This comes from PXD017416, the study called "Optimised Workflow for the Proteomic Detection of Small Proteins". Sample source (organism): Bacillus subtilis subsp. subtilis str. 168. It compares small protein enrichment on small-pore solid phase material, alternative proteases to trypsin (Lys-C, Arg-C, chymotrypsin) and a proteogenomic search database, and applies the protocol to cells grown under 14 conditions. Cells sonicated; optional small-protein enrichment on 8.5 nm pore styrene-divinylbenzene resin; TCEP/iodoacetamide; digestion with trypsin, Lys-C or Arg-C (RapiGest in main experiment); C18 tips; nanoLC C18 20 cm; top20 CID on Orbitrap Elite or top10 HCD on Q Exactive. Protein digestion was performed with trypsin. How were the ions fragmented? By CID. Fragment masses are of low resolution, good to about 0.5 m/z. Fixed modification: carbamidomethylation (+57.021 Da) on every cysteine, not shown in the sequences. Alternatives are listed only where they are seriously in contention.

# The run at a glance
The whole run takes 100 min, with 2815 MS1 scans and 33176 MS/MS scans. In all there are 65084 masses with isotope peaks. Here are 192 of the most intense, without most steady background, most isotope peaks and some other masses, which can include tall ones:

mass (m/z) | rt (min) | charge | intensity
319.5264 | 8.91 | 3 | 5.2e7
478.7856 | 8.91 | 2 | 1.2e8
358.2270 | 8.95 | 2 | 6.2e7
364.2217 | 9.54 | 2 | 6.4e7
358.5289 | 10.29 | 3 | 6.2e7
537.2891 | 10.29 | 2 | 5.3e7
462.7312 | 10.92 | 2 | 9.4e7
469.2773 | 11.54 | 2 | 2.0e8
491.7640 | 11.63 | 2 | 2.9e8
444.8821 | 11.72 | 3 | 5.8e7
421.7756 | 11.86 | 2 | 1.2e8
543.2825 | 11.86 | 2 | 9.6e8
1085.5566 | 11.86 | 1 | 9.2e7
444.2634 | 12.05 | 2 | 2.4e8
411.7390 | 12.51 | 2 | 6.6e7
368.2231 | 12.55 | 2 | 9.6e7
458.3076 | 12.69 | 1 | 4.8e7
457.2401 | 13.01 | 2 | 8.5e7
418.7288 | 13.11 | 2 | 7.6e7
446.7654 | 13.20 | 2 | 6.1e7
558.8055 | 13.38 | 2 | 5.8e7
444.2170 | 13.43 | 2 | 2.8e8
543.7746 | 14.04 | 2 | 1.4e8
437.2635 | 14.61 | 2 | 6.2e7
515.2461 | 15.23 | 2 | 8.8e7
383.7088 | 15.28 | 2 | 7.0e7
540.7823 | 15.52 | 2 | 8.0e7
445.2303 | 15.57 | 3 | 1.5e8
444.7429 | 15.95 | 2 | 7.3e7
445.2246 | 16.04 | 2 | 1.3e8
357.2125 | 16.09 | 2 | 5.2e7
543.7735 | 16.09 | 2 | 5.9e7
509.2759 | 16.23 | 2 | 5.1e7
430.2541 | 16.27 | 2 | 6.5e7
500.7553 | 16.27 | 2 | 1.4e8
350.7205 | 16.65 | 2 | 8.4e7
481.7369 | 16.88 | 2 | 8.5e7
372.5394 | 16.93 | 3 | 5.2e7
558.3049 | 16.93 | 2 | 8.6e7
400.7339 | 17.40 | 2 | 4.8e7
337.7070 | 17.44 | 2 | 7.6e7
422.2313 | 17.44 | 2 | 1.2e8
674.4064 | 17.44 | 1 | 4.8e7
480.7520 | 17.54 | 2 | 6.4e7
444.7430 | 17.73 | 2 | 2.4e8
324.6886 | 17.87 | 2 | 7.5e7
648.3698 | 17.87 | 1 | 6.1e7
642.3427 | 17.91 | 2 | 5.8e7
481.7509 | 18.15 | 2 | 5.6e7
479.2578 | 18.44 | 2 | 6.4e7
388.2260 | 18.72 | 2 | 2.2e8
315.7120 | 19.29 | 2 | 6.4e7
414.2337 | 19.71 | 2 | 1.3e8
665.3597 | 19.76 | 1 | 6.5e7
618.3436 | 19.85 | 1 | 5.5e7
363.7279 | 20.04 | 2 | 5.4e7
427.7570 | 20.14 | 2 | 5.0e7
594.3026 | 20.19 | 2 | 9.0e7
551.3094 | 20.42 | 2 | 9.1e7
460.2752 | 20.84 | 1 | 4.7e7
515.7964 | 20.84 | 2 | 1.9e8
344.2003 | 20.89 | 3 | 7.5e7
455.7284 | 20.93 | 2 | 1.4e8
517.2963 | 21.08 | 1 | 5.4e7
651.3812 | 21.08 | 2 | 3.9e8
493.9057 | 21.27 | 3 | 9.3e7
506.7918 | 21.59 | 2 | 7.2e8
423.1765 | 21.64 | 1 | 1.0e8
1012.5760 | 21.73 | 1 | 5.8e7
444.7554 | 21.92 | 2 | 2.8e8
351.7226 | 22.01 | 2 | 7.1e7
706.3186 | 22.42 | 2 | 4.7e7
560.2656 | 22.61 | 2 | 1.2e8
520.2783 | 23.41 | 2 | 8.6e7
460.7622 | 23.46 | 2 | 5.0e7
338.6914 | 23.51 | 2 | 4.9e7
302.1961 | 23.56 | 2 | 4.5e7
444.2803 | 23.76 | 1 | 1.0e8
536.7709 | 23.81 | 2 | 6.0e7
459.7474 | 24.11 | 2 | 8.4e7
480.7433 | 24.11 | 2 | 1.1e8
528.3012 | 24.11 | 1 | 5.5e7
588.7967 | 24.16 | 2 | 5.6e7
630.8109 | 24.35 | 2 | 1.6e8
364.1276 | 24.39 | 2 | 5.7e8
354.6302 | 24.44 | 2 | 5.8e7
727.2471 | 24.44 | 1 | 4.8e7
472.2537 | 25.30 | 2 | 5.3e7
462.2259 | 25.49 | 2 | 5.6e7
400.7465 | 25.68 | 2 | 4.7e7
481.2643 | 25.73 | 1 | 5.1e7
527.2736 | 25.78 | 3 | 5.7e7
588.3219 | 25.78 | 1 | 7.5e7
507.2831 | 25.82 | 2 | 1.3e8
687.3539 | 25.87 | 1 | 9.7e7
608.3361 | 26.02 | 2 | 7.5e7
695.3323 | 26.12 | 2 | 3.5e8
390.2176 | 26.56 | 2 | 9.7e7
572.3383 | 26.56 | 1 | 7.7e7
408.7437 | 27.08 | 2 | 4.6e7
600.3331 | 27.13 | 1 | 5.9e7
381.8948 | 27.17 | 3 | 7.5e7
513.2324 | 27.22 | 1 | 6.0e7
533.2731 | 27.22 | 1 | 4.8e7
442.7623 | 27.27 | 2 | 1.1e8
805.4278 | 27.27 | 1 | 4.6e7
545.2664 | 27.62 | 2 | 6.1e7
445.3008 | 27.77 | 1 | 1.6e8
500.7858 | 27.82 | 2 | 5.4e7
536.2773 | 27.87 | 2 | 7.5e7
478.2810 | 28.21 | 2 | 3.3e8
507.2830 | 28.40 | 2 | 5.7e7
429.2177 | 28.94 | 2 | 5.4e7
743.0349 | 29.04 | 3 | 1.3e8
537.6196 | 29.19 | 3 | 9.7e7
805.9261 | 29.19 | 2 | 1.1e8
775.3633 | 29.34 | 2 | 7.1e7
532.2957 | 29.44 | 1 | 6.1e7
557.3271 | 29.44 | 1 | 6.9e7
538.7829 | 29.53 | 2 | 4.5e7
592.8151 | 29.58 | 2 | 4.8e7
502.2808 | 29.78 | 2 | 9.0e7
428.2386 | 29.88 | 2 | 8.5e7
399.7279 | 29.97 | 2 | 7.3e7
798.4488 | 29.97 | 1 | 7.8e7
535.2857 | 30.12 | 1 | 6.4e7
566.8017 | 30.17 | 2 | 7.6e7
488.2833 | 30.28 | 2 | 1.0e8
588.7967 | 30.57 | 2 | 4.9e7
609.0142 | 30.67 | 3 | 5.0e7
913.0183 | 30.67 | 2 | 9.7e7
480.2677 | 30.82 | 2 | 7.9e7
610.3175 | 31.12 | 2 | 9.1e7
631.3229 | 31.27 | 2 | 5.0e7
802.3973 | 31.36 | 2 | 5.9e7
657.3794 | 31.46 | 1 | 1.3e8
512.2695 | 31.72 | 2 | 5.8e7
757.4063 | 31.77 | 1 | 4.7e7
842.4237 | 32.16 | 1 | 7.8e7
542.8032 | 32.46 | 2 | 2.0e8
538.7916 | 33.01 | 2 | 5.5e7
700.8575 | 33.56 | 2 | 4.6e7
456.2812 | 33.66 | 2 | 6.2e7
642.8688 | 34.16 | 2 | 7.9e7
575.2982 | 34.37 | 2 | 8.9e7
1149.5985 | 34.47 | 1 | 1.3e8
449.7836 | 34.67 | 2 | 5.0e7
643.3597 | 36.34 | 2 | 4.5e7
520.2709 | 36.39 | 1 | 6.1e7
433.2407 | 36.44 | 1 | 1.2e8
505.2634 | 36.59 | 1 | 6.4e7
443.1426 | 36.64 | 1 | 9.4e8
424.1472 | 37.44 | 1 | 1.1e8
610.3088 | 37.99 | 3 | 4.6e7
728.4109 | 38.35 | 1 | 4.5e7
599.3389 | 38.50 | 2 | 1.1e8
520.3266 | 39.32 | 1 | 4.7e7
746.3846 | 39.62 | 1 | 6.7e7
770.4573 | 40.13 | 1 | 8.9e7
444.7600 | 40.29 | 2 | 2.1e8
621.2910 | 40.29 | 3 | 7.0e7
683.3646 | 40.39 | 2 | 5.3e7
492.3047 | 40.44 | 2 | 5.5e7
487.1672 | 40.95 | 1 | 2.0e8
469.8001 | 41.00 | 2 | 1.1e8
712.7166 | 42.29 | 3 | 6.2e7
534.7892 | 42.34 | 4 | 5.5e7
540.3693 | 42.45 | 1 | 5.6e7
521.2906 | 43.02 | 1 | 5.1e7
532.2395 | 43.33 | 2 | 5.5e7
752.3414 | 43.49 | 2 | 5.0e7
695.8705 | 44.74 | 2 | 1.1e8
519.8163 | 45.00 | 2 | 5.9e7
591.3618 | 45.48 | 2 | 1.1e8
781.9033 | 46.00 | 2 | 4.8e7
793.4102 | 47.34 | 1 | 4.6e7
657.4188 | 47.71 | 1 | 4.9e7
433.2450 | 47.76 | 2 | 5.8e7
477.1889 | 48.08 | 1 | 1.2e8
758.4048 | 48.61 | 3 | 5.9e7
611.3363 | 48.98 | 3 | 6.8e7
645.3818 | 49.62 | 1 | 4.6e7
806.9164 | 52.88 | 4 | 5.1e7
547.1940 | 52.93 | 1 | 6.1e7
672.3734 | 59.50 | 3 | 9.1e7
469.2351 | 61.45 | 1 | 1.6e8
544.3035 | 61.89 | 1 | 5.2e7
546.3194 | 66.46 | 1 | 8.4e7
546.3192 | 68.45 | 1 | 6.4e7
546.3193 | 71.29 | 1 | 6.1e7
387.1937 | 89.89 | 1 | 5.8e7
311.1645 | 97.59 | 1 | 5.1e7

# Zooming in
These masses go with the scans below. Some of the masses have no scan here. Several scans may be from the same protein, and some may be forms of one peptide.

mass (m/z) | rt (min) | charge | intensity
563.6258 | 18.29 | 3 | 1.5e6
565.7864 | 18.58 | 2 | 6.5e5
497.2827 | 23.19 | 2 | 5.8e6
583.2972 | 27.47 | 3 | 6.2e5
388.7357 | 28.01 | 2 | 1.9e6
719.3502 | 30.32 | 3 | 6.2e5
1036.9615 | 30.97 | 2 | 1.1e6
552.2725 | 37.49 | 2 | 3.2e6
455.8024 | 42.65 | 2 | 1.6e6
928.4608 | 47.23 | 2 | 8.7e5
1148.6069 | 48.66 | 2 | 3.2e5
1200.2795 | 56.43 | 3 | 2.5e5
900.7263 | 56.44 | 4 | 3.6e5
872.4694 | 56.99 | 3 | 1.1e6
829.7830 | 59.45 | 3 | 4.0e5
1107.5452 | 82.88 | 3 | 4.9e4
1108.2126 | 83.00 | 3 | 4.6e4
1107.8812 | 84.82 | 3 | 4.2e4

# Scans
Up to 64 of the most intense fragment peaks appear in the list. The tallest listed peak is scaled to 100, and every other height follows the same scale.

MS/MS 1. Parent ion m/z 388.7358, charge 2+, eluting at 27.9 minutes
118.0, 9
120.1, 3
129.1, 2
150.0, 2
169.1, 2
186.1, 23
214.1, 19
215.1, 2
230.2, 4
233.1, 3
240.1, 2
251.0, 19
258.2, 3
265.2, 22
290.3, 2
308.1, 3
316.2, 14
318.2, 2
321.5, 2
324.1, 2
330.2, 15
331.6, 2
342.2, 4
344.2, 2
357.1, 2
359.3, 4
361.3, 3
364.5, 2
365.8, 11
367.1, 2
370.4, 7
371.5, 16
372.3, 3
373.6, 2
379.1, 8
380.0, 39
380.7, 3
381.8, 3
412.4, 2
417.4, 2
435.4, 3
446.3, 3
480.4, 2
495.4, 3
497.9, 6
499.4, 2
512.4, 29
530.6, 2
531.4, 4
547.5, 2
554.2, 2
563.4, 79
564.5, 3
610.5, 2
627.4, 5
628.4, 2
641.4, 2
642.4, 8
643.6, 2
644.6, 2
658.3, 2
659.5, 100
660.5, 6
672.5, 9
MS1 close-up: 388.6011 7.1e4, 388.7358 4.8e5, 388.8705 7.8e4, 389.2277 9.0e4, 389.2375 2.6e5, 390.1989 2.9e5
Peak labels: 118.0 y(1)+, 265.2 y(2)+, 563.4 y(5)+, 214.1 b(3)+, 342.2 b(4)+, 512.4 b(6)+, 659.5 b(7)+, 642.4 b(7)-NH3+, 186.1 a(3)+, 380.0 precursor-H2O++, 120.1 F immonium, 564.5 y(5)+ isotope, 643.6 b(7)-NH3+ isotope, 660.5 b(7)+ isotope
Sequences that fit:
1. VGGKGLFV: 90%
Source protein: Porphobilinogen deaminase (hemC, P16616)

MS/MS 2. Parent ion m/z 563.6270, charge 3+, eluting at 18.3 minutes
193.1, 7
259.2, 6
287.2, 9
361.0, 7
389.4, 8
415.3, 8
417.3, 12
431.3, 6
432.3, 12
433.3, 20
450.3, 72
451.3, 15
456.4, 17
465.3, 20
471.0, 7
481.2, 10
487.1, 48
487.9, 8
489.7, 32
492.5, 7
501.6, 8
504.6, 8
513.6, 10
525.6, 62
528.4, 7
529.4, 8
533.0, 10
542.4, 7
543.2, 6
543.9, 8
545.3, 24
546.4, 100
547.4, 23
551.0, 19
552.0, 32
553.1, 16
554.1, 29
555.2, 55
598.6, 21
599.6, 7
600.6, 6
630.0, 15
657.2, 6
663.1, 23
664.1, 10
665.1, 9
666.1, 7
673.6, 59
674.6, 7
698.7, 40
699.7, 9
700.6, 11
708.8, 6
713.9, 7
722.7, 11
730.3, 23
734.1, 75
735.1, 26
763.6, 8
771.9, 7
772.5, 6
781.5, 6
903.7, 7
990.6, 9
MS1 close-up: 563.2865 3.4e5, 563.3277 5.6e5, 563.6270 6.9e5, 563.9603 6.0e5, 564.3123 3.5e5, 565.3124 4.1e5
Peak labels: 456.4 y(4)+, 700.6 y(6)+, 630.0 y(11)++, 673.6 y(12)++, 730.3 y(13)++, 487.1 y(13)+++, 525.6 y(14)+++, 431.3 b(4)+, 722.7 b(13)++, 771.9 b(14)++, 543.9 b(10)-H2O++
Sequences that fit:
1. DDLSKKTSNDEPLVK: 99%
Source protein: Bifunctional protein PyrR (pyrR, P39765)

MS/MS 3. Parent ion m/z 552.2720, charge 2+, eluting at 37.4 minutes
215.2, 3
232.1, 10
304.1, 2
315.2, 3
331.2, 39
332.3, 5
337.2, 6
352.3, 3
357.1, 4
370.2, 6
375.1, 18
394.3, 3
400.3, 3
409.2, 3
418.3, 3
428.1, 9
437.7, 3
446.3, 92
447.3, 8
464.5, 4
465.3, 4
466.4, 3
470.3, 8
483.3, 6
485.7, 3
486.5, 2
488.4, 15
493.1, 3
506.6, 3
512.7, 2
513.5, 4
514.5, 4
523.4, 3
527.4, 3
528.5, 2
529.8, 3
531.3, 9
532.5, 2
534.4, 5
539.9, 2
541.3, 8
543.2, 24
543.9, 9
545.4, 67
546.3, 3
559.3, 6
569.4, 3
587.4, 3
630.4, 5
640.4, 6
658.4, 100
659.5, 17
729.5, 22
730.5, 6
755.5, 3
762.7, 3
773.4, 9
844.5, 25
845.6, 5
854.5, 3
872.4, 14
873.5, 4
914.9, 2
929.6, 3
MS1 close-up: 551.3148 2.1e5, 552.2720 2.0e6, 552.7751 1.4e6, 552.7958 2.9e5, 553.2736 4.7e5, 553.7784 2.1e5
Peak labels: 331.2 y(3)+, 446.3 y(4)+, 545.4 y(5)+, 658.4 y(6)+, 729.5 y(7)+, 844.5 y(8)+, 488.4 y(9)++, 375.1 b(4)+, 559.3 b(6)+, 773.4 b(8)+, 872.4 b(9)+, 215.2 y(2)-NH3+, 527.4 y(5)-H2O+, 357.1 b(4)-H2O+, 428.1 b(5)-H2O+, 541.3 b(6)-H2O+, 854.5 b(9)-H2O+, 531.3 a(6)+, 232.1 a(3)+ or y(2)+, 543.2 precursor-H2O++, 447.3 y(4)+ isotope, 546.3 y(5)+ isotope, 659.5 y(6)+ isotope, 730.5 y(7)+ isotope, 845.6 y(8)+ isotope, 873.5 b(9)+ isotope
Sequences that fit:
1. AGMDALVDVGR: 90%
Source protein: Bifunctional protein PyrR (pyrR, P39765)

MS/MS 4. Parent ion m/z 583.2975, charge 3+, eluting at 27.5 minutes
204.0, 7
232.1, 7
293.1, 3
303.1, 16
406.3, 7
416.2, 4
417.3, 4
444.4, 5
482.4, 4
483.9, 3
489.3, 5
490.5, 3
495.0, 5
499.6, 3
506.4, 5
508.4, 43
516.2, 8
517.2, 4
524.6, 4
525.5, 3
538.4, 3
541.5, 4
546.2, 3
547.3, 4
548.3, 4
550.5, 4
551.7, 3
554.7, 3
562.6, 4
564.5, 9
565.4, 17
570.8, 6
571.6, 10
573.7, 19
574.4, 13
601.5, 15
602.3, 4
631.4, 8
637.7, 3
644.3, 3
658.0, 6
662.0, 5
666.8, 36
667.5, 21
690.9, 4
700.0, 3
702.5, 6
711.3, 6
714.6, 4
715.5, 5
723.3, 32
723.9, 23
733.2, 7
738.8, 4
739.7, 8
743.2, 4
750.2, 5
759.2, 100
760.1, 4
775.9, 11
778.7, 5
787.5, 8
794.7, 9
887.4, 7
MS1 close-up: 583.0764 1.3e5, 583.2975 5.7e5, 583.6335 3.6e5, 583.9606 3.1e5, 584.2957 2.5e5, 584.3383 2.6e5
Peak labels: 516.2 y(4)+, 631.4 y(5)+, 887.4 y(8)+, 508.4 y(9)++, 601.5 y(11)++, 666.8 y(12)++, 723.3 y(13)++, 759.2 y(14)++, 794.7 y(15)++, 232.1 b(2)+, 303.1 b(3)+, 416.2 b(4)+, 547.3 b(5)+, 733.2 b(7)+, 204.0 a(2)+, 517.2 y(4)+ isotope
Sequences that fit:
1. CAALMADKGAKDLIDR: 99%
Source protein: Porphobilinogen deaminase (hemC, P16616)

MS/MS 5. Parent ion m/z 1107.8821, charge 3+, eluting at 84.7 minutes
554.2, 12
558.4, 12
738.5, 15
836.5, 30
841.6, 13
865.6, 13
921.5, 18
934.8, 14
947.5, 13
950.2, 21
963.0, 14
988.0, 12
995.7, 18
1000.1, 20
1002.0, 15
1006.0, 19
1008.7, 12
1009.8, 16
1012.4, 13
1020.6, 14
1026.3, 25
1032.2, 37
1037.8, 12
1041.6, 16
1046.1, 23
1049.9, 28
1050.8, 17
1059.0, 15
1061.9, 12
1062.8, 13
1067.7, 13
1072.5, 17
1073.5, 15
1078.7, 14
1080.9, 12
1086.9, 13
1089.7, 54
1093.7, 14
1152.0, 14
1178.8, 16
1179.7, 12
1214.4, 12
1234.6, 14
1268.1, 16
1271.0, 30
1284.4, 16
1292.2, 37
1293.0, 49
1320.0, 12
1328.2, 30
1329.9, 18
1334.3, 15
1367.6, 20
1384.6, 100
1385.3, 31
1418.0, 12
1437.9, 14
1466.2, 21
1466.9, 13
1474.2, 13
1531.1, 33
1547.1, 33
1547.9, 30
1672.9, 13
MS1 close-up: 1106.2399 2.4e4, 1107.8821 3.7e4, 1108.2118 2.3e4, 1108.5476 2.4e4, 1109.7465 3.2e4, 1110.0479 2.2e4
Peak labels: 554.2 y(4)+, 738.5 y(6)+, 1547.1 y(27)++, 1032.2 y(27)+++, 836.5 b(15)++, 1072.5 b(19)++, 1293.0 b(23)++, 1328.2 b(24)++, 1384.6 b(25)++, 1466.2 b(26)++, 1531.1 b(27)++, 1059.0 b(28)+++, 1067.7 b(10)-H2O+, 950.2 y(8)+ or b(17)++
Sequences that fit:
1. N(deam)IPTSKSEKVMVQLDEVDQNDLVAIYENE: 30%
2. NIPTSKSEKVMVQ(deam)LDEVDQNDLVAIYENE: 30%
3. NIPTSKSEKVMVQLDEVDQNDLVAIYENE selected as M+1: 10%
4. NIPTSKSEKVMVQLDEVDQ(deam)NDLVAIYENE: 10%
Source protein: Bifunctional protein PyrR (pyrR, P39765), if the peptide is right

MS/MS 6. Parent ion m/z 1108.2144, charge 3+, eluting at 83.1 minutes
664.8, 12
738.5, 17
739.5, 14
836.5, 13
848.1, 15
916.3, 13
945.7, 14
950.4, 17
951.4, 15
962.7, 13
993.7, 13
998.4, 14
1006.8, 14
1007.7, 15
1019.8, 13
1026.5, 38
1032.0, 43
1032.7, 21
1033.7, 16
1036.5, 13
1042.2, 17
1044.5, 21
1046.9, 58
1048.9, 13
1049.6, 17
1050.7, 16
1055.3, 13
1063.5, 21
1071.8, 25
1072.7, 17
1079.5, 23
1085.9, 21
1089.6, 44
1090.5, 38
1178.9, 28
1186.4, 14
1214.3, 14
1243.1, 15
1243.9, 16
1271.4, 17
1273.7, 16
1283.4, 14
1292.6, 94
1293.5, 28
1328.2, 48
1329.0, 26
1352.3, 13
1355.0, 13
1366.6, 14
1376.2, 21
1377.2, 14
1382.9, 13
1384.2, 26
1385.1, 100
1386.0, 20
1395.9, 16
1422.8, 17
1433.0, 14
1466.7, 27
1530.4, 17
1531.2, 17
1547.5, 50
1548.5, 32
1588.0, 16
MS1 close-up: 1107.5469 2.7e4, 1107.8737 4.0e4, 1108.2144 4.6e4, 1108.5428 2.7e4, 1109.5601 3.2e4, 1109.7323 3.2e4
Peak labels: 738.5 y(6)+, 950.4 y(8)+, 1422.8 y(12)+, 1547.5 y(27)++, 1032.0 y(27)+++, 836.5 b(15)++, 1243.1 b(22)++, 1292.6 b(23)++, 1328.2 b(24)++, 1385.1 b(25)++, 1588.0 b(28)++
Sequences that fit:
1. N(deam)IPTSKSEKVMVQLDEVDQNDLVAIYENE selected as M+1: 25%
2. NIPTSKSEKVMVQ(deam)LDEVDQNDLVAIYENE selected as M+1: 10%
3. NIPTSKSEKVMVQLDEVDQN(deam)DLVAIYENE selected as M+1: 5%
Source protein: Bifunctional protein PyrR (pyrR, P39765), if the peptide is right

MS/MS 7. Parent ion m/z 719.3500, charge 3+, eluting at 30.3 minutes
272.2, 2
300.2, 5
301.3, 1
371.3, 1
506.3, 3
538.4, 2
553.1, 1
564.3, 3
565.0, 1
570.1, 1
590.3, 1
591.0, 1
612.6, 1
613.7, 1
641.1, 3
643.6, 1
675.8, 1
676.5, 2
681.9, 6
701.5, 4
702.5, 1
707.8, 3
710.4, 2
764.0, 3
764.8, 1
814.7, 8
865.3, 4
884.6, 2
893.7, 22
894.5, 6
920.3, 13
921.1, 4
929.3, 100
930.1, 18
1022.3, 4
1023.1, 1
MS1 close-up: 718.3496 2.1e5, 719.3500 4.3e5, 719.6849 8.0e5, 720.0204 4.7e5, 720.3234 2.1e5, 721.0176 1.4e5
Peak labels: 538.4 y(4)+, 764.0 y(13)++, 814.7 y(14)++, 893.7 y(16)++, 929.3 y(17)++, 1022.3 y(18)++, 681.9 y(18)+++, 300.2 b(2)+, 701.5 b(13)-H2O++, 272.2 a(2)+, 920.3 y(17)-H2O++ or y(17)-NH3++
Sequences that fit:
1. LWAGTTSMEGEQKQASLYR: 99%
Source protein: Putative sugar lactone lactonase YvrE (yvrE, O34940)

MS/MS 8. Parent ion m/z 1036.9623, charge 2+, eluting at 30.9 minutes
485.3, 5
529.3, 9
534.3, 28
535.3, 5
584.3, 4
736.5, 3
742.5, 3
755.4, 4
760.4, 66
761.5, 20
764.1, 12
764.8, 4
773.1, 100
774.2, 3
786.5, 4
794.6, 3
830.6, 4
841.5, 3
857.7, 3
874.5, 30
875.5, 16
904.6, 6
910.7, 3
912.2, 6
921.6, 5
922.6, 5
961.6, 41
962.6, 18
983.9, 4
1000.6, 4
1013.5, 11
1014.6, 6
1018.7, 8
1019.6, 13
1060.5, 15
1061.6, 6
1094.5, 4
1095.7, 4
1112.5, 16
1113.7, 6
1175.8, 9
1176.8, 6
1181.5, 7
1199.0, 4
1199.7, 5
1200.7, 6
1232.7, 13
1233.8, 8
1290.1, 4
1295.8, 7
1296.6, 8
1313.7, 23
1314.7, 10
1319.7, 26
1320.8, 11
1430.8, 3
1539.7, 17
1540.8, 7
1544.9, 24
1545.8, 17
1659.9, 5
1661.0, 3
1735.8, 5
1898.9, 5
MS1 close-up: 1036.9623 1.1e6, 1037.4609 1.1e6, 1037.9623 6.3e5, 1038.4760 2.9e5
Peak labels: 534.3 y(4)+, 760.4 y(6)+, 874.5 y(7)+, 961.6 y(8)+, 1060.5 y(9)+, 1175.8 y(10)+, 1232.7 y(11)+, 1319.7 y(12)+, 1544.9 y(14)+, 773.1 y(14)++, 1659.9 y(15)+, 830.6 y(15)++, 912.2 y(16)++, 529.3 b(4)+, 841.5 b(7)+, 1013.5 b(9)+, 1112.5 b(10)+, 1199.7 b(11)+, 1313.7 b(12)+, 1539.7 b(14)+, 1735.8 b(16)+, 1898.9 b(17)+, 742.5 y(6)-H2O+, 1430.8 y(13)-NH3+, 764.1 y(14)-H2O++, 736.5 b(6)-H2O+, 1094.5 b(10)-H2O+, 1095.7 b(10)-NH3+, 1181.5 b(11)-H2O+, 1295.8 b(12)-H2O+, 1296.6 b(12)-NH3+, 535.3 y(4)+ isotope, 761.5 y(6)+ isotope, 875.5 y(7)+ isotope, 962.6 y(8)+ isotope, 1014.6 b(9)+ isotope, 1061.6 y(9)+ isotope, 1113.7 b(10)+ isotope, 1176.8 y(10)+ isotope, 1233.8 y(11)+ isotope, 1314.7 b(12)+ isotope, 1320.8 y(12)+ isotope, 1540.8 b(14)+ isotope, 1545.8 y(14)+ isotope, 1661.0 y(15)+ isotope
Sequences that fit:
1. YSYDPQSGDVSNPEPVYR: 99%
Source protein: Putative sugar lactone lactonase YvrE (yvrE, O34940)

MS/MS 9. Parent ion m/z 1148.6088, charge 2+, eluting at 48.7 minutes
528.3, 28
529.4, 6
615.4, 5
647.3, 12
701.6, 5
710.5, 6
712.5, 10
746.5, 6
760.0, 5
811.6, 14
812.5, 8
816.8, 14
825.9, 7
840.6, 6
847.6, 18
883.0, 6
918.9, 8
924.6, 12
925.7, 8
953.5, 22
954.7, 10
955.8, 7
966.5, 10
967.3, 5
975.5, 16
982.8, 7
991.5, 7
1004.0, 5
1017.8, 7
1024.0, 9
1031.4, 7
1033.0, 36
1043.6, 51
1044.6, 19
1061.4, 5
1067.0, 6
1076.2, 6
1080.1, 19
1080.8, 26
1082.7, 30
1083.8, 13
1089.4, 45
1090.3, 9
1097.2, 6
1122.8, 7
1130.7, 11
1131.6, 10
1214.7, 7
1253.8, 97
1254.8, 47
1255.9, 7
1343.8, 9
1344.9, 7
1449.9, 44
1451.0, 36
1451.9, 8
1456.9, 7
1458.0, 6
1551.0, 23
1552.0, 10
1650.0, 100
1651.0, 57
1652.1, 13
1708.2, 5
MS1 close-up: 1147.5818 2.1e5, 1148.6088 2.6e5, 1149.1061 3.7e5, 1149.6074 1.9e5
Peak labels: 647.3 y(6)+, 746.5 y(7)+, 847.6 y(8)+, 1043.6 y(10)+, 1214.7 y(12)+, 1343.8 y(13)+, 1456.9 y(14)+, 712.5 b(6)+, 840.6 b(7)+, 953.5 b(8)+, 1082.7 b(9)+, 1253.8 b(11)+, 1449.9 b(13)+, 1551.0 b(14)+, 1650.0 b(15)+, 1089.4 b(20)++, 1122.8 b(10)-NH3+, 954.7 b(8)+ isotope, 1044.6 y(10)+ isotope, 1083.8 b(9)+ isotope, 1254.8 b(11)+ isotope, 1344.9 y(13)+ isotope, 1451.0 b(13)+ isotope, 1458.0 y(14)+ isotope, 1552.0 b(14)+ isotope, 1651.0 b(15)+ isotope
Sequences that fit:
1. LAERIEQIEGNPVTVGEIDIT: 99%
Source protein: Bifunctional protein PyrR (pyrR, P39765)

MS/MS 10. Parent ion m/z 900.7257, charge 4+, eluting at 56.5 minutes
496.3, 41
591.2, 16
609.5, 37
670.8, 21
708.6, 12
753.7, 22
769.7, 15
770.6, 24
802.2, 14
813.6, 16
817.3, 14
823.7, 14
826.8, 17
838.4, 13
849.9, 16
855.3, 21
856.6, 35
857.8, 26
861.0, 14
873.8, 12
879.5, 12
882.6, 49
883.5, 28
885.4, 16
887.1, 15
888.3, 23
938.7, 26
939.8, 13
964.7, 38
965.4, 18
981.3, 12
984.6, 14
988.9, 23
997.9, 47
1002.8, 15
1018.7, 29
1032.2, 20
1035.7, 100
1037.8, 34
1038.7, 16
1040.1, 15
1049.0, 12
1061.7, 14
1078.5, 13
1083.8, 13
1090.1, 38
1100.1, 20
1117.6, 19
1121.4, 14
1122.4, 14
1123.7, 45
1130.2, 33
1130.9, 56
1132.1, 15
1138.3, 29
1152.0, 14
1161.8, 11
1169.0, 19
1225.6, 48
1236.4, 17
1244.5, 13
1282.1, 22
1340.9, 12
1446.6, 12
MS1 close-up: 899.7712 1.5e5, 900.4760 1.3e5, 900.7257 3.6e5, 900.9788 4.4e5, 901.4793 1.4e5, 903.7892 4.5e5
Peak labels: 496.3 y(4)+, 609.5 y(5)+, 708.6 y(6)+, 823.7 y(7)+, 938.7 y(8)+, 1037.8 y(9)+, 1130.9 y(20)++, 1138.3 y(31)+++, 856.6 b(8)+, 984.6 b(9)+, 1340.9 b(13)+, 826.8 b(16)++, 1225.6 b(23)++, 1035.7 b(29)+++, 1090.1 b(30)+++, 838.4 b(8)-H2O+, 939.8 y(8)+ isotope, 1038.7 y(9)+ isotope
Sequences that fit:
1. TSNDEPLVKGADIPVDITDQ(deam)KVILVDDVLYTGR: 40%
2. TSNDEPLVKGADIPVDITDQKVILVDDVLYTGR selected as M+1: 15%
Source protein: Bifunctional protein PyrR (pyrR, P39765), if the peptide is right

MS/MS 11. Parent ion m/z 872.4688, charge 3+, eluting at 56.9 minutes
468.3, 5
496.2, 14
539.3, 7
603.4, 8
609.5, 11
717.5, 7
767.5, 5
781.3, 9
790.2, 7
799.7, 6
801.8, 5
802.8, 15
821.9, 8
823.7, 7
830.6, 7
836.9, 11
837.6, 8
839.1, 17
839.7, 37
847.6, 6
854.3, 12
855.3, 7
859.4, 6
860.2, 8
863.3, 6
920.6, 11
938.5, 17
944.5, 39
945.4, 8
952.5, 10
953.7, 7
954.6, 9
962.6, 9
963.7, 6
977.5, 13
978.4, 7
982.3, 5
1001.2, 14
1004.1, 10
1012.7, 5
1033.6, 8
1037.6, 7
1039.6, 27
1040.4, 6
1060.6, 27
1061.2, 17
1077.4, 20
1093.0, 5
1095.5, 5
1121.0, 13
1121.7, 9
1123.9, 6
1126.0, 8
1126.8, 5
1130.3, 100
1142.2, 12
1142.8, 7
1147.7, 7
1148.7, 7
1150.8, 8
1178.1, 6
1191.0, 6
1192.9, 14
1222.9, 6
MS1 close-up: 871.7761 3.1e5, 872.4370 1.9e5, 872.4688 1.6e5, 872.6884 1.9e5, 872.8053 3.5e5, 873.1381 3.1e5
Peak labels: 496.2 y(4)+, 609.5 y(5)+, 938.5 y(8)+, 1037.6 y(9)+, 1130.3 y(20)++, 781.3 b(8)+, 790.2 b(15)++, 839.7 b(16)++, 954.6 b(18)++, 1004.1 b(19)++, 1060.6 b(20)++, 1142.2 b(21)++, 1192.9 b(22)++
Sequences that fit:
1. GADIPVDITDQKVILVDDVLYTGR: 99%
Source protein: Bifunctional protein PyrR (pyrR, P39765)

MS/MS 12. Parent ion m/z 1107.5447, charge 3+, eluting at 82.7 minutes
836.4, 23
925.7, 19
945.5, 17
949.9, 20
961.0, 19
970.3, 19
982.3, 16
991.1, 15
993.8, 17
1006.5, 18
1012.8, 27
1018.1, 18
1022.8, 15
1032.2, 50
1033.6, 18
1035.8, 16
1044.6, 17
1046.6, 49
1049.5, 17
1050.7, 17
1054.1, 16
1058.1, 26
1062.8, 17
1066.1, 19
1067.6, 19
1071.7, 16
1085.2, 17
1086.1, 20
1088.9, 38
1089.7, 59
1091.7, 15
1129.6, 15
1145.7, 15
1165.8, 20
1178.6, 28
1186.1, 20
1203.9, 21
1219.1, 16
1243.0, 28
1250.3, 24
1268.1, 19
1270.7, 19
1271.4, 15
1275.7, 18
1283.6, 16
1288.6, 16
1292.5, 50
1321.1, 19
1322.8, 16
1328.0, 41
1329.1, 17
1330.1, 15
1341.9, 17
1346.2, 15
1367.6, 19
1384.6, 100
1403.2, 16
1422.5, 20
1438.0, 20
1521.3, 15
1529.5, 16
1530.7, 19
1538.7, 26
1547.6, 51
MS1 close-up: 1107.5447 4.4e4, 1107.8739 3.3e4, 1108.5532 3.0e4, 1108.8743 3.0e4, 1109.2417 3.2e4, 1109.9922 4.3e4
Peak labels: 1422.5 y(12)+, 1547.6 y(27)++, 1032.2 y(27)+++, 1071.7 b(19)++, 1186.1 b(21)++, 1292.5 b(23)++, 1328.0 b(24)++, 1384.6 b(25)++, 1067.6 b(10)-NH3+
Sequences that fit:
1. NIPTSKSEKVMVQLDEVDQNDLVAIYENE: 75%
Source protein: Bifunctional protein PyrR (pyrR, P39765), if the peptide is right

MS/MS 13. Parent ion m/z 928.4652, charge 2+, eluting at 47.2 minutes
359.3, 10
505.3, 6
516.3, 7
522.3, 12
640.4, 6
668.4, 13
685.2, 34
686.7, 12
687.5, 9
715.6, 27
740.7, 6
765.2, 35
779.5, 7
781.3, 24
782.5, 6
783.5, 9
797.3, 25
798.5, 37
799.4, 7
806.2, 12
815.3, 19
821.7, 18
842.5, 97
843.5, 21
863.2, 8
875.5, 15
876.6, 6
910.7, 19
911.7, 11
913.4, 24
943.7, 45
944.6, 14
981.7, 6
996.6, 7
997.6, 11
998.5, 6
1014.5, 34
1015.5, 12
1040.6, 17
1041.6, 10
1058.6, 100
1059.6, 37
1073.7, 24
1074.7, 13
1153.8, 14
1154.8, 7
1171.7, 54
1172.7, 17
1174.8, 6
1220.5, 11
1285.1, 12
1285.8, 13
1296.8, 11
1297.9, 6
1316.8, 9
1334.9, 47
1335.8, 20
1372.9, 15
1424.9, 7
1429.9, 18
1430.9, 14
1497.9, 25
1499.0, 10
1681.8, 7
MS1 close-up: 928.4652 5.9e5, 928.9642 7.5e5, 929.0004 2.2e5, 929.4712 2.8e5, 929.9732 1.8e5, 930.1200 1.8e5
Peak labels: 516.3 y(4)+, 842.5 y(7)+, 943.7 y(8)+, 1058.6 y(9)+, 1171.7 y(10)+, 1334.9 y(11)+, 1497.9 y(12)+, 815.3 y(13)++, 359.3 b(3)+, 522.3 b(4)+, 685.2 b(5)+, 798.5 b(6)+, 913.4 b(7)+, 1014.5 b(8)+, 1681.8 b(14)+, 1040.6 y(9)-H2O+, 1153.8 y(10)-H2O+, 1316.8 y(11)-H2O+, 740.7 y(12)-H2O++, 806.2 y(13)-H2O++, 505.3 b(4)-NH3+, 668.4 b(5)-NH3+, 781.3 b(6)-NH3+, 996.6 b(8)-H2O+, 997.6 b(8)-NH3+, 782.5 b(6)-NH3+ isotope, 799.4 b(6)+ isotope, 843.5 y(7)+ isotope, 944.6 y(8)+ isotope, 998.5 b(8)-NH3+ isotope, 1015.5 b(8)+ isotope, 1041.6 y(9)-H2O+ isotope, 1059.6 y(9)+ isotope, 1172.7 y(10)+ isotope, 1335.8 y(11)+ isotope, 1499.0 y(12)+ isotope
Sequences that fit:
1. NLMYYIDTPTQEIVR: 99%
Source protein: Putative sugar lactone lactonase YvrE (yvrE, O34940)

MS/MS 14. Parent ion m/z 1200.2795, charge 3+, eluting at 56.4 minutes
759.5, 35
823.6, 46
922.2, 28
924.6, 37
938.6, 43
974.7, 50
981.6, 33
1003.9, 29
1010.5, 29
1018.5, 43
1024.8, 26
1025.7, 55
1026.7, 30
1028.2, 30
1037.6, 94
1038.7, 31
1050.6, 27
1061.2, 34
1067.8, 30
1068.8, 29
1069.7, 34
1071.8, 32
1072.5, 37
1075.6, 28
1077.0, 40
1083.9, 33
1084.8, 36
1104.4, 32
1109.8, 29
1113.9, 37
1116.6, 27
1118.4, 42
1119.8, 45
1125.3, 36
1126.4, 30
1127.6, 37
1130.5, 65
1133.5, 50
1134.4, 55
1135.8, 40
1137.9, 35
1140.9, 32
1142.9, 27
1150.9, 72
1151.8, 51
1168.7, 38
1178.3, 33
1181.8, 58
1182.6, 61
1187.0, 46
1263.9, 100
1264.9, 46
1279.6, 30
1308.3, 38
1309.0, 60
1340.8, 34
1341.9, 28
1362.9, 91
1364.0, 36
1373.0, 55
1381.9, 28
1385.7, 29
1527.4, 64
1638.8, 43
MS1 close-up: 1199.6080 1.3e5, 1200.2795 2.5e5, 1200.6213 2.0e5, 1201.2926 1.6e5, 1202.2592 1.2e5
Against scan 11, the neutral mass is about 983.43 Da heavier. Shared peaks include that scan's y(8)+, y(9)+ and y(20)++.
Peak labels: 823.6 y(7)+, 938.6 y(8)+, 1037.6 y(9)+, 1150.9 y(10)+, 1263.9 y(11)+, 1362.9 y(12)+, 974.7 y(17)++, 1130.5 y(20)++, 1187.0 y(21)++, 1308.3 y(24)++, 1340.8 b(13)+, 1168.7 b(22)++, 1038.7 y(9)+ isotope, 1151.8 y(10)+ isotope, 1264.9 y(11)+ isotope, 1341.9 b(13)+ isotope, 1364.0 y(12)+ isotope
Sequences that fit:
1. TSNDEPLVKGADIPVDITDQKVILVDDVLYTGR: 90%
Source protein: Bifunctional protein PyrR (pyrR, P39765)

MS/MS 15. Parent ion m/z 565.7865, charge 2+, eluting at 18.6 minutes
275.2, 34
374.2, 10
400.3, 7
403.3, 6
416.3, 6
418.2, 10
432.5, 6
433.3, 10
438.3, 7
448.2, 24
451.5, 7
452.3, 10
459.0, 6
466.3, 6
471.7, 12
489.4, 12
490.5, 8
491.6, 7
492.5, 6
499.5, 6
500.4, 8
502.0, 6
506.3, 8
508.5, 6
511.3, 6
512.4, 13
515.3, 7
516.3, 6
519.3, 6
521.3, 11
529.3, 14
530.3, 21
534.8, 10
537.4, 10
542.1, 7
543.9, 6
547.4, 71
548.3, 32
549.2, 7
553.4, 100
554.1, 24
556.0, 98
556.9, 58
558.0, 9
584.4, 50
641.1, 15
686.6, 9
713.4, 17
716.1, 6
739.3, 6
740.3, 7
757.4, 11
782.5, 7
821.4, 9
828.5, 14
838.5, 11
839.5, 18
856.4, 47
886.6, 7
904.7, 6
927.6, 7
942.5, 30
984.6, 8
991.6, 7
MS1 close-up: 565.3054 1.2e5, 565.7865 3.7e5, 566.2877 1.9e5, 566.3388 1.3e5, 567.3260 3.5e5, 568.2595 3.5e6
Peak labels: 374.2 y(4)+, 584.4 y(6)+, 713.4 y(7)+, 828.5 y(8)+, 942.5 y(9)+, 471.7 y(9)++, 515.3 y(10)++, 418.2 b(4)+, 547.4 b(5)+, 757.4 b(7)+, 856.4 b(8)+, 984.6 b(9)+, 521.3 b(10)++, 400.3 b(4)-H2O+, 529.3 b(5)-H2O+, 739.3 b(7)-H2O+, 740.3 b(7)-NH3+, 838.5 b(8)-H2O+, 839.5 b(8)-NH3+, 275.2 y(3)+ or a(3)+, 548.3 b(5)+ isotope
Sequences that fit:
1. TSNDEPLVKGA: 99%
Source protein: Bifunctional protein PyrR (pyrR, P39765)

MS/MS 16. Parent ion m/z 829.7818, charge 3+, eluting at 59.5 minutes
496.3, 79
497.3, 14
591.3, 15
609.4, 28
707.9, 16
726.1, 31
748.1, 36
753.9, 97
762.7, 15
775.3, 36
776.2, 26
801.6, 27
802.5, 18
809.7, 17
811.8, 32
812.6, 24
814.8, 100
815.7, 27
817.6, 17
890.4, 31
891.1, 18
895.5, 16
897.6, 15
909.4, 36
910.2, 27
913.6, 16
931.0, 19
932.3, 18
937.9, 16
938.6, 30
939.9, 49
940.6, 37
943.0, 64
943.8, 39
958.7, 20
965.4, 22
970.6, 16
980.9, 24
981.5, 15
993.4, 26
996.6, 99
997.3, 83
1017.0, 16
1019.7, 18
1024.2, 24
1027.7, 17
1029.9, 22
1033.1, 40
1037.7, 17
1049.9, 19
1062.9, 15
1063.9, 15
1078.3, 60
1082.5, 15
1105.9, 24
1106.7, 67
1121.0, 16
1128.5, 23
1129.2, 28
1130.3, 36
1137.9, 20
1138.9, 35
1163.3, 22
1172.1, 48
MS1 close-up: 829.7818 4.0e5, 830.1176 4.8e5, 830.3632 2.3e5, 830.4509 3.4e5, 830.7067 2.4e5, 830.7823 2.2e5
Relative to scan 11, this peptide measures about 128.06 Da lighter. Shared peaks include that scan's y(4)+, y(5)+, y(8)+, y(9)+ and y(20)++. Shifted by that mass, divided by the ion's charge: that scan's b(15)++ to 726.1 (b(13)++ here), b(18)++ to 890.4 (b(16)++ here), b(19)++ to 939.9 (b(17)++ here), b(20)++ to 996.6 (b(18)++ here), b(21)++ to 1078.3 (b(19)++ here).
Peak labels: 496.3 y(4)+, 609.4 y(5)+, 938.6 y(8)+, 1037.7 y(9)+, 1130.3 y(20)++, 753.9 y(20)+++, 726.1 b(13)++, 890.4 b(16)++, 939.9 b(17)++, 996.6 b(18)++, 1078.3 b(19)++, 497.3 y(4)+ isotope
Sequences that fit:
1. DIPVDITDQKVILVDDVLYTGR: 90%
Source protein: Bifunctional protein PyrR (pyrR, P39765)

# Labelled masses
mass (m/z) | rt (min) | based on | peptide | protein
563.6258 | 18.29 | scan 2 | DDLSKKTSNDEPLVK | pyrR
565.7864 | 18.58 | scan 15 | TSNDEPLVKGA | pyrR
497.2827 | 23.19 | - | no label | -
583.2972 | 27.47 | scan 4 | CAALMADKGAKDLIDR | hemC
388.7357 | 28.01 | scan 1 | VGGKGLFV | hemC
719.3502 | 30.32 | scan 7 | LWAGTTSMEGEQKQASLYR | yvrE
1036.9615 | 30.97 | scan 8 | YSYDPQSGDVSNPEPVYR | yvrE
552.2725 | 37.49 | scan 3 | AGMDALVDVGR | pyrR
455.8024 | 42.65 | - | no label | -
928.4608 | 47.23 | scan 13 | NLMYYIDTPTQEIVR | yvrE
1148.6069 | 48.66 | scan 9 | LAERIEQIEGNPVTVGEIDIT | pyrR
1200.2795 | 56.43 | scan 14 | TSNDEPLVKGADIPVDITDQKVILVDDVLYTGR | pyrR
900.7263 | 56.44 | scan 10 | TSNDEPLVKGADIPVDITDQ(deam)KVILVDDVLYTGR (only a guess) | pyrR, if the peptide is right
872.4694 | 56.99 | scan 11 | GADIPVDITDQKVILVDDVLYTGR | pyrR
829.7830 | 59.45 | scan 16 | DIPVDITDQKVILVDDVLYTGR | pyrR
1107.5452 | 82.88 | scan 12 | NIPTSKSEKVMVQLDEVDQNDLVAIYENE (uncertain) | pyrR, if the peptide is right
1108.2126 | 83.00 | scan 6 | N(deam)IPTSKSEKVMVQLDEVDQNDLVAIYENE selected as M+1 (only a guess) | pyrR, if the peptide is right
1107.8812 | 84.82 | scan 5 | N(deam)IPTSKSEKVMVQLDEVDQNDLVAIYENE (only a guess) | pyrR, if the peptide is right

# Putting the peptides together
- Scans 1 and 4: 2 peptides of Porphobilinogen deaminase (hemC, P16616). These scans cover residues 55-62 and 289-304 of its 314 residues.
- Scans 2, 3, 9, 11, 14, 15 and 16: 7 peptides of Bifunctional protein PyrR (pyrR, P39765). These scans cover residues 50-70, 74-112 and 116-126 of its 181 residues. Scans 5, 6, 10 and 12 may belong here too.
- Scans 7, 8 and 13: 3 peptides of Putative sugar lactone lactonase YvrE (yvrE, O34940). These scans cover residues 110-128 and 155-187 of its 292 residues.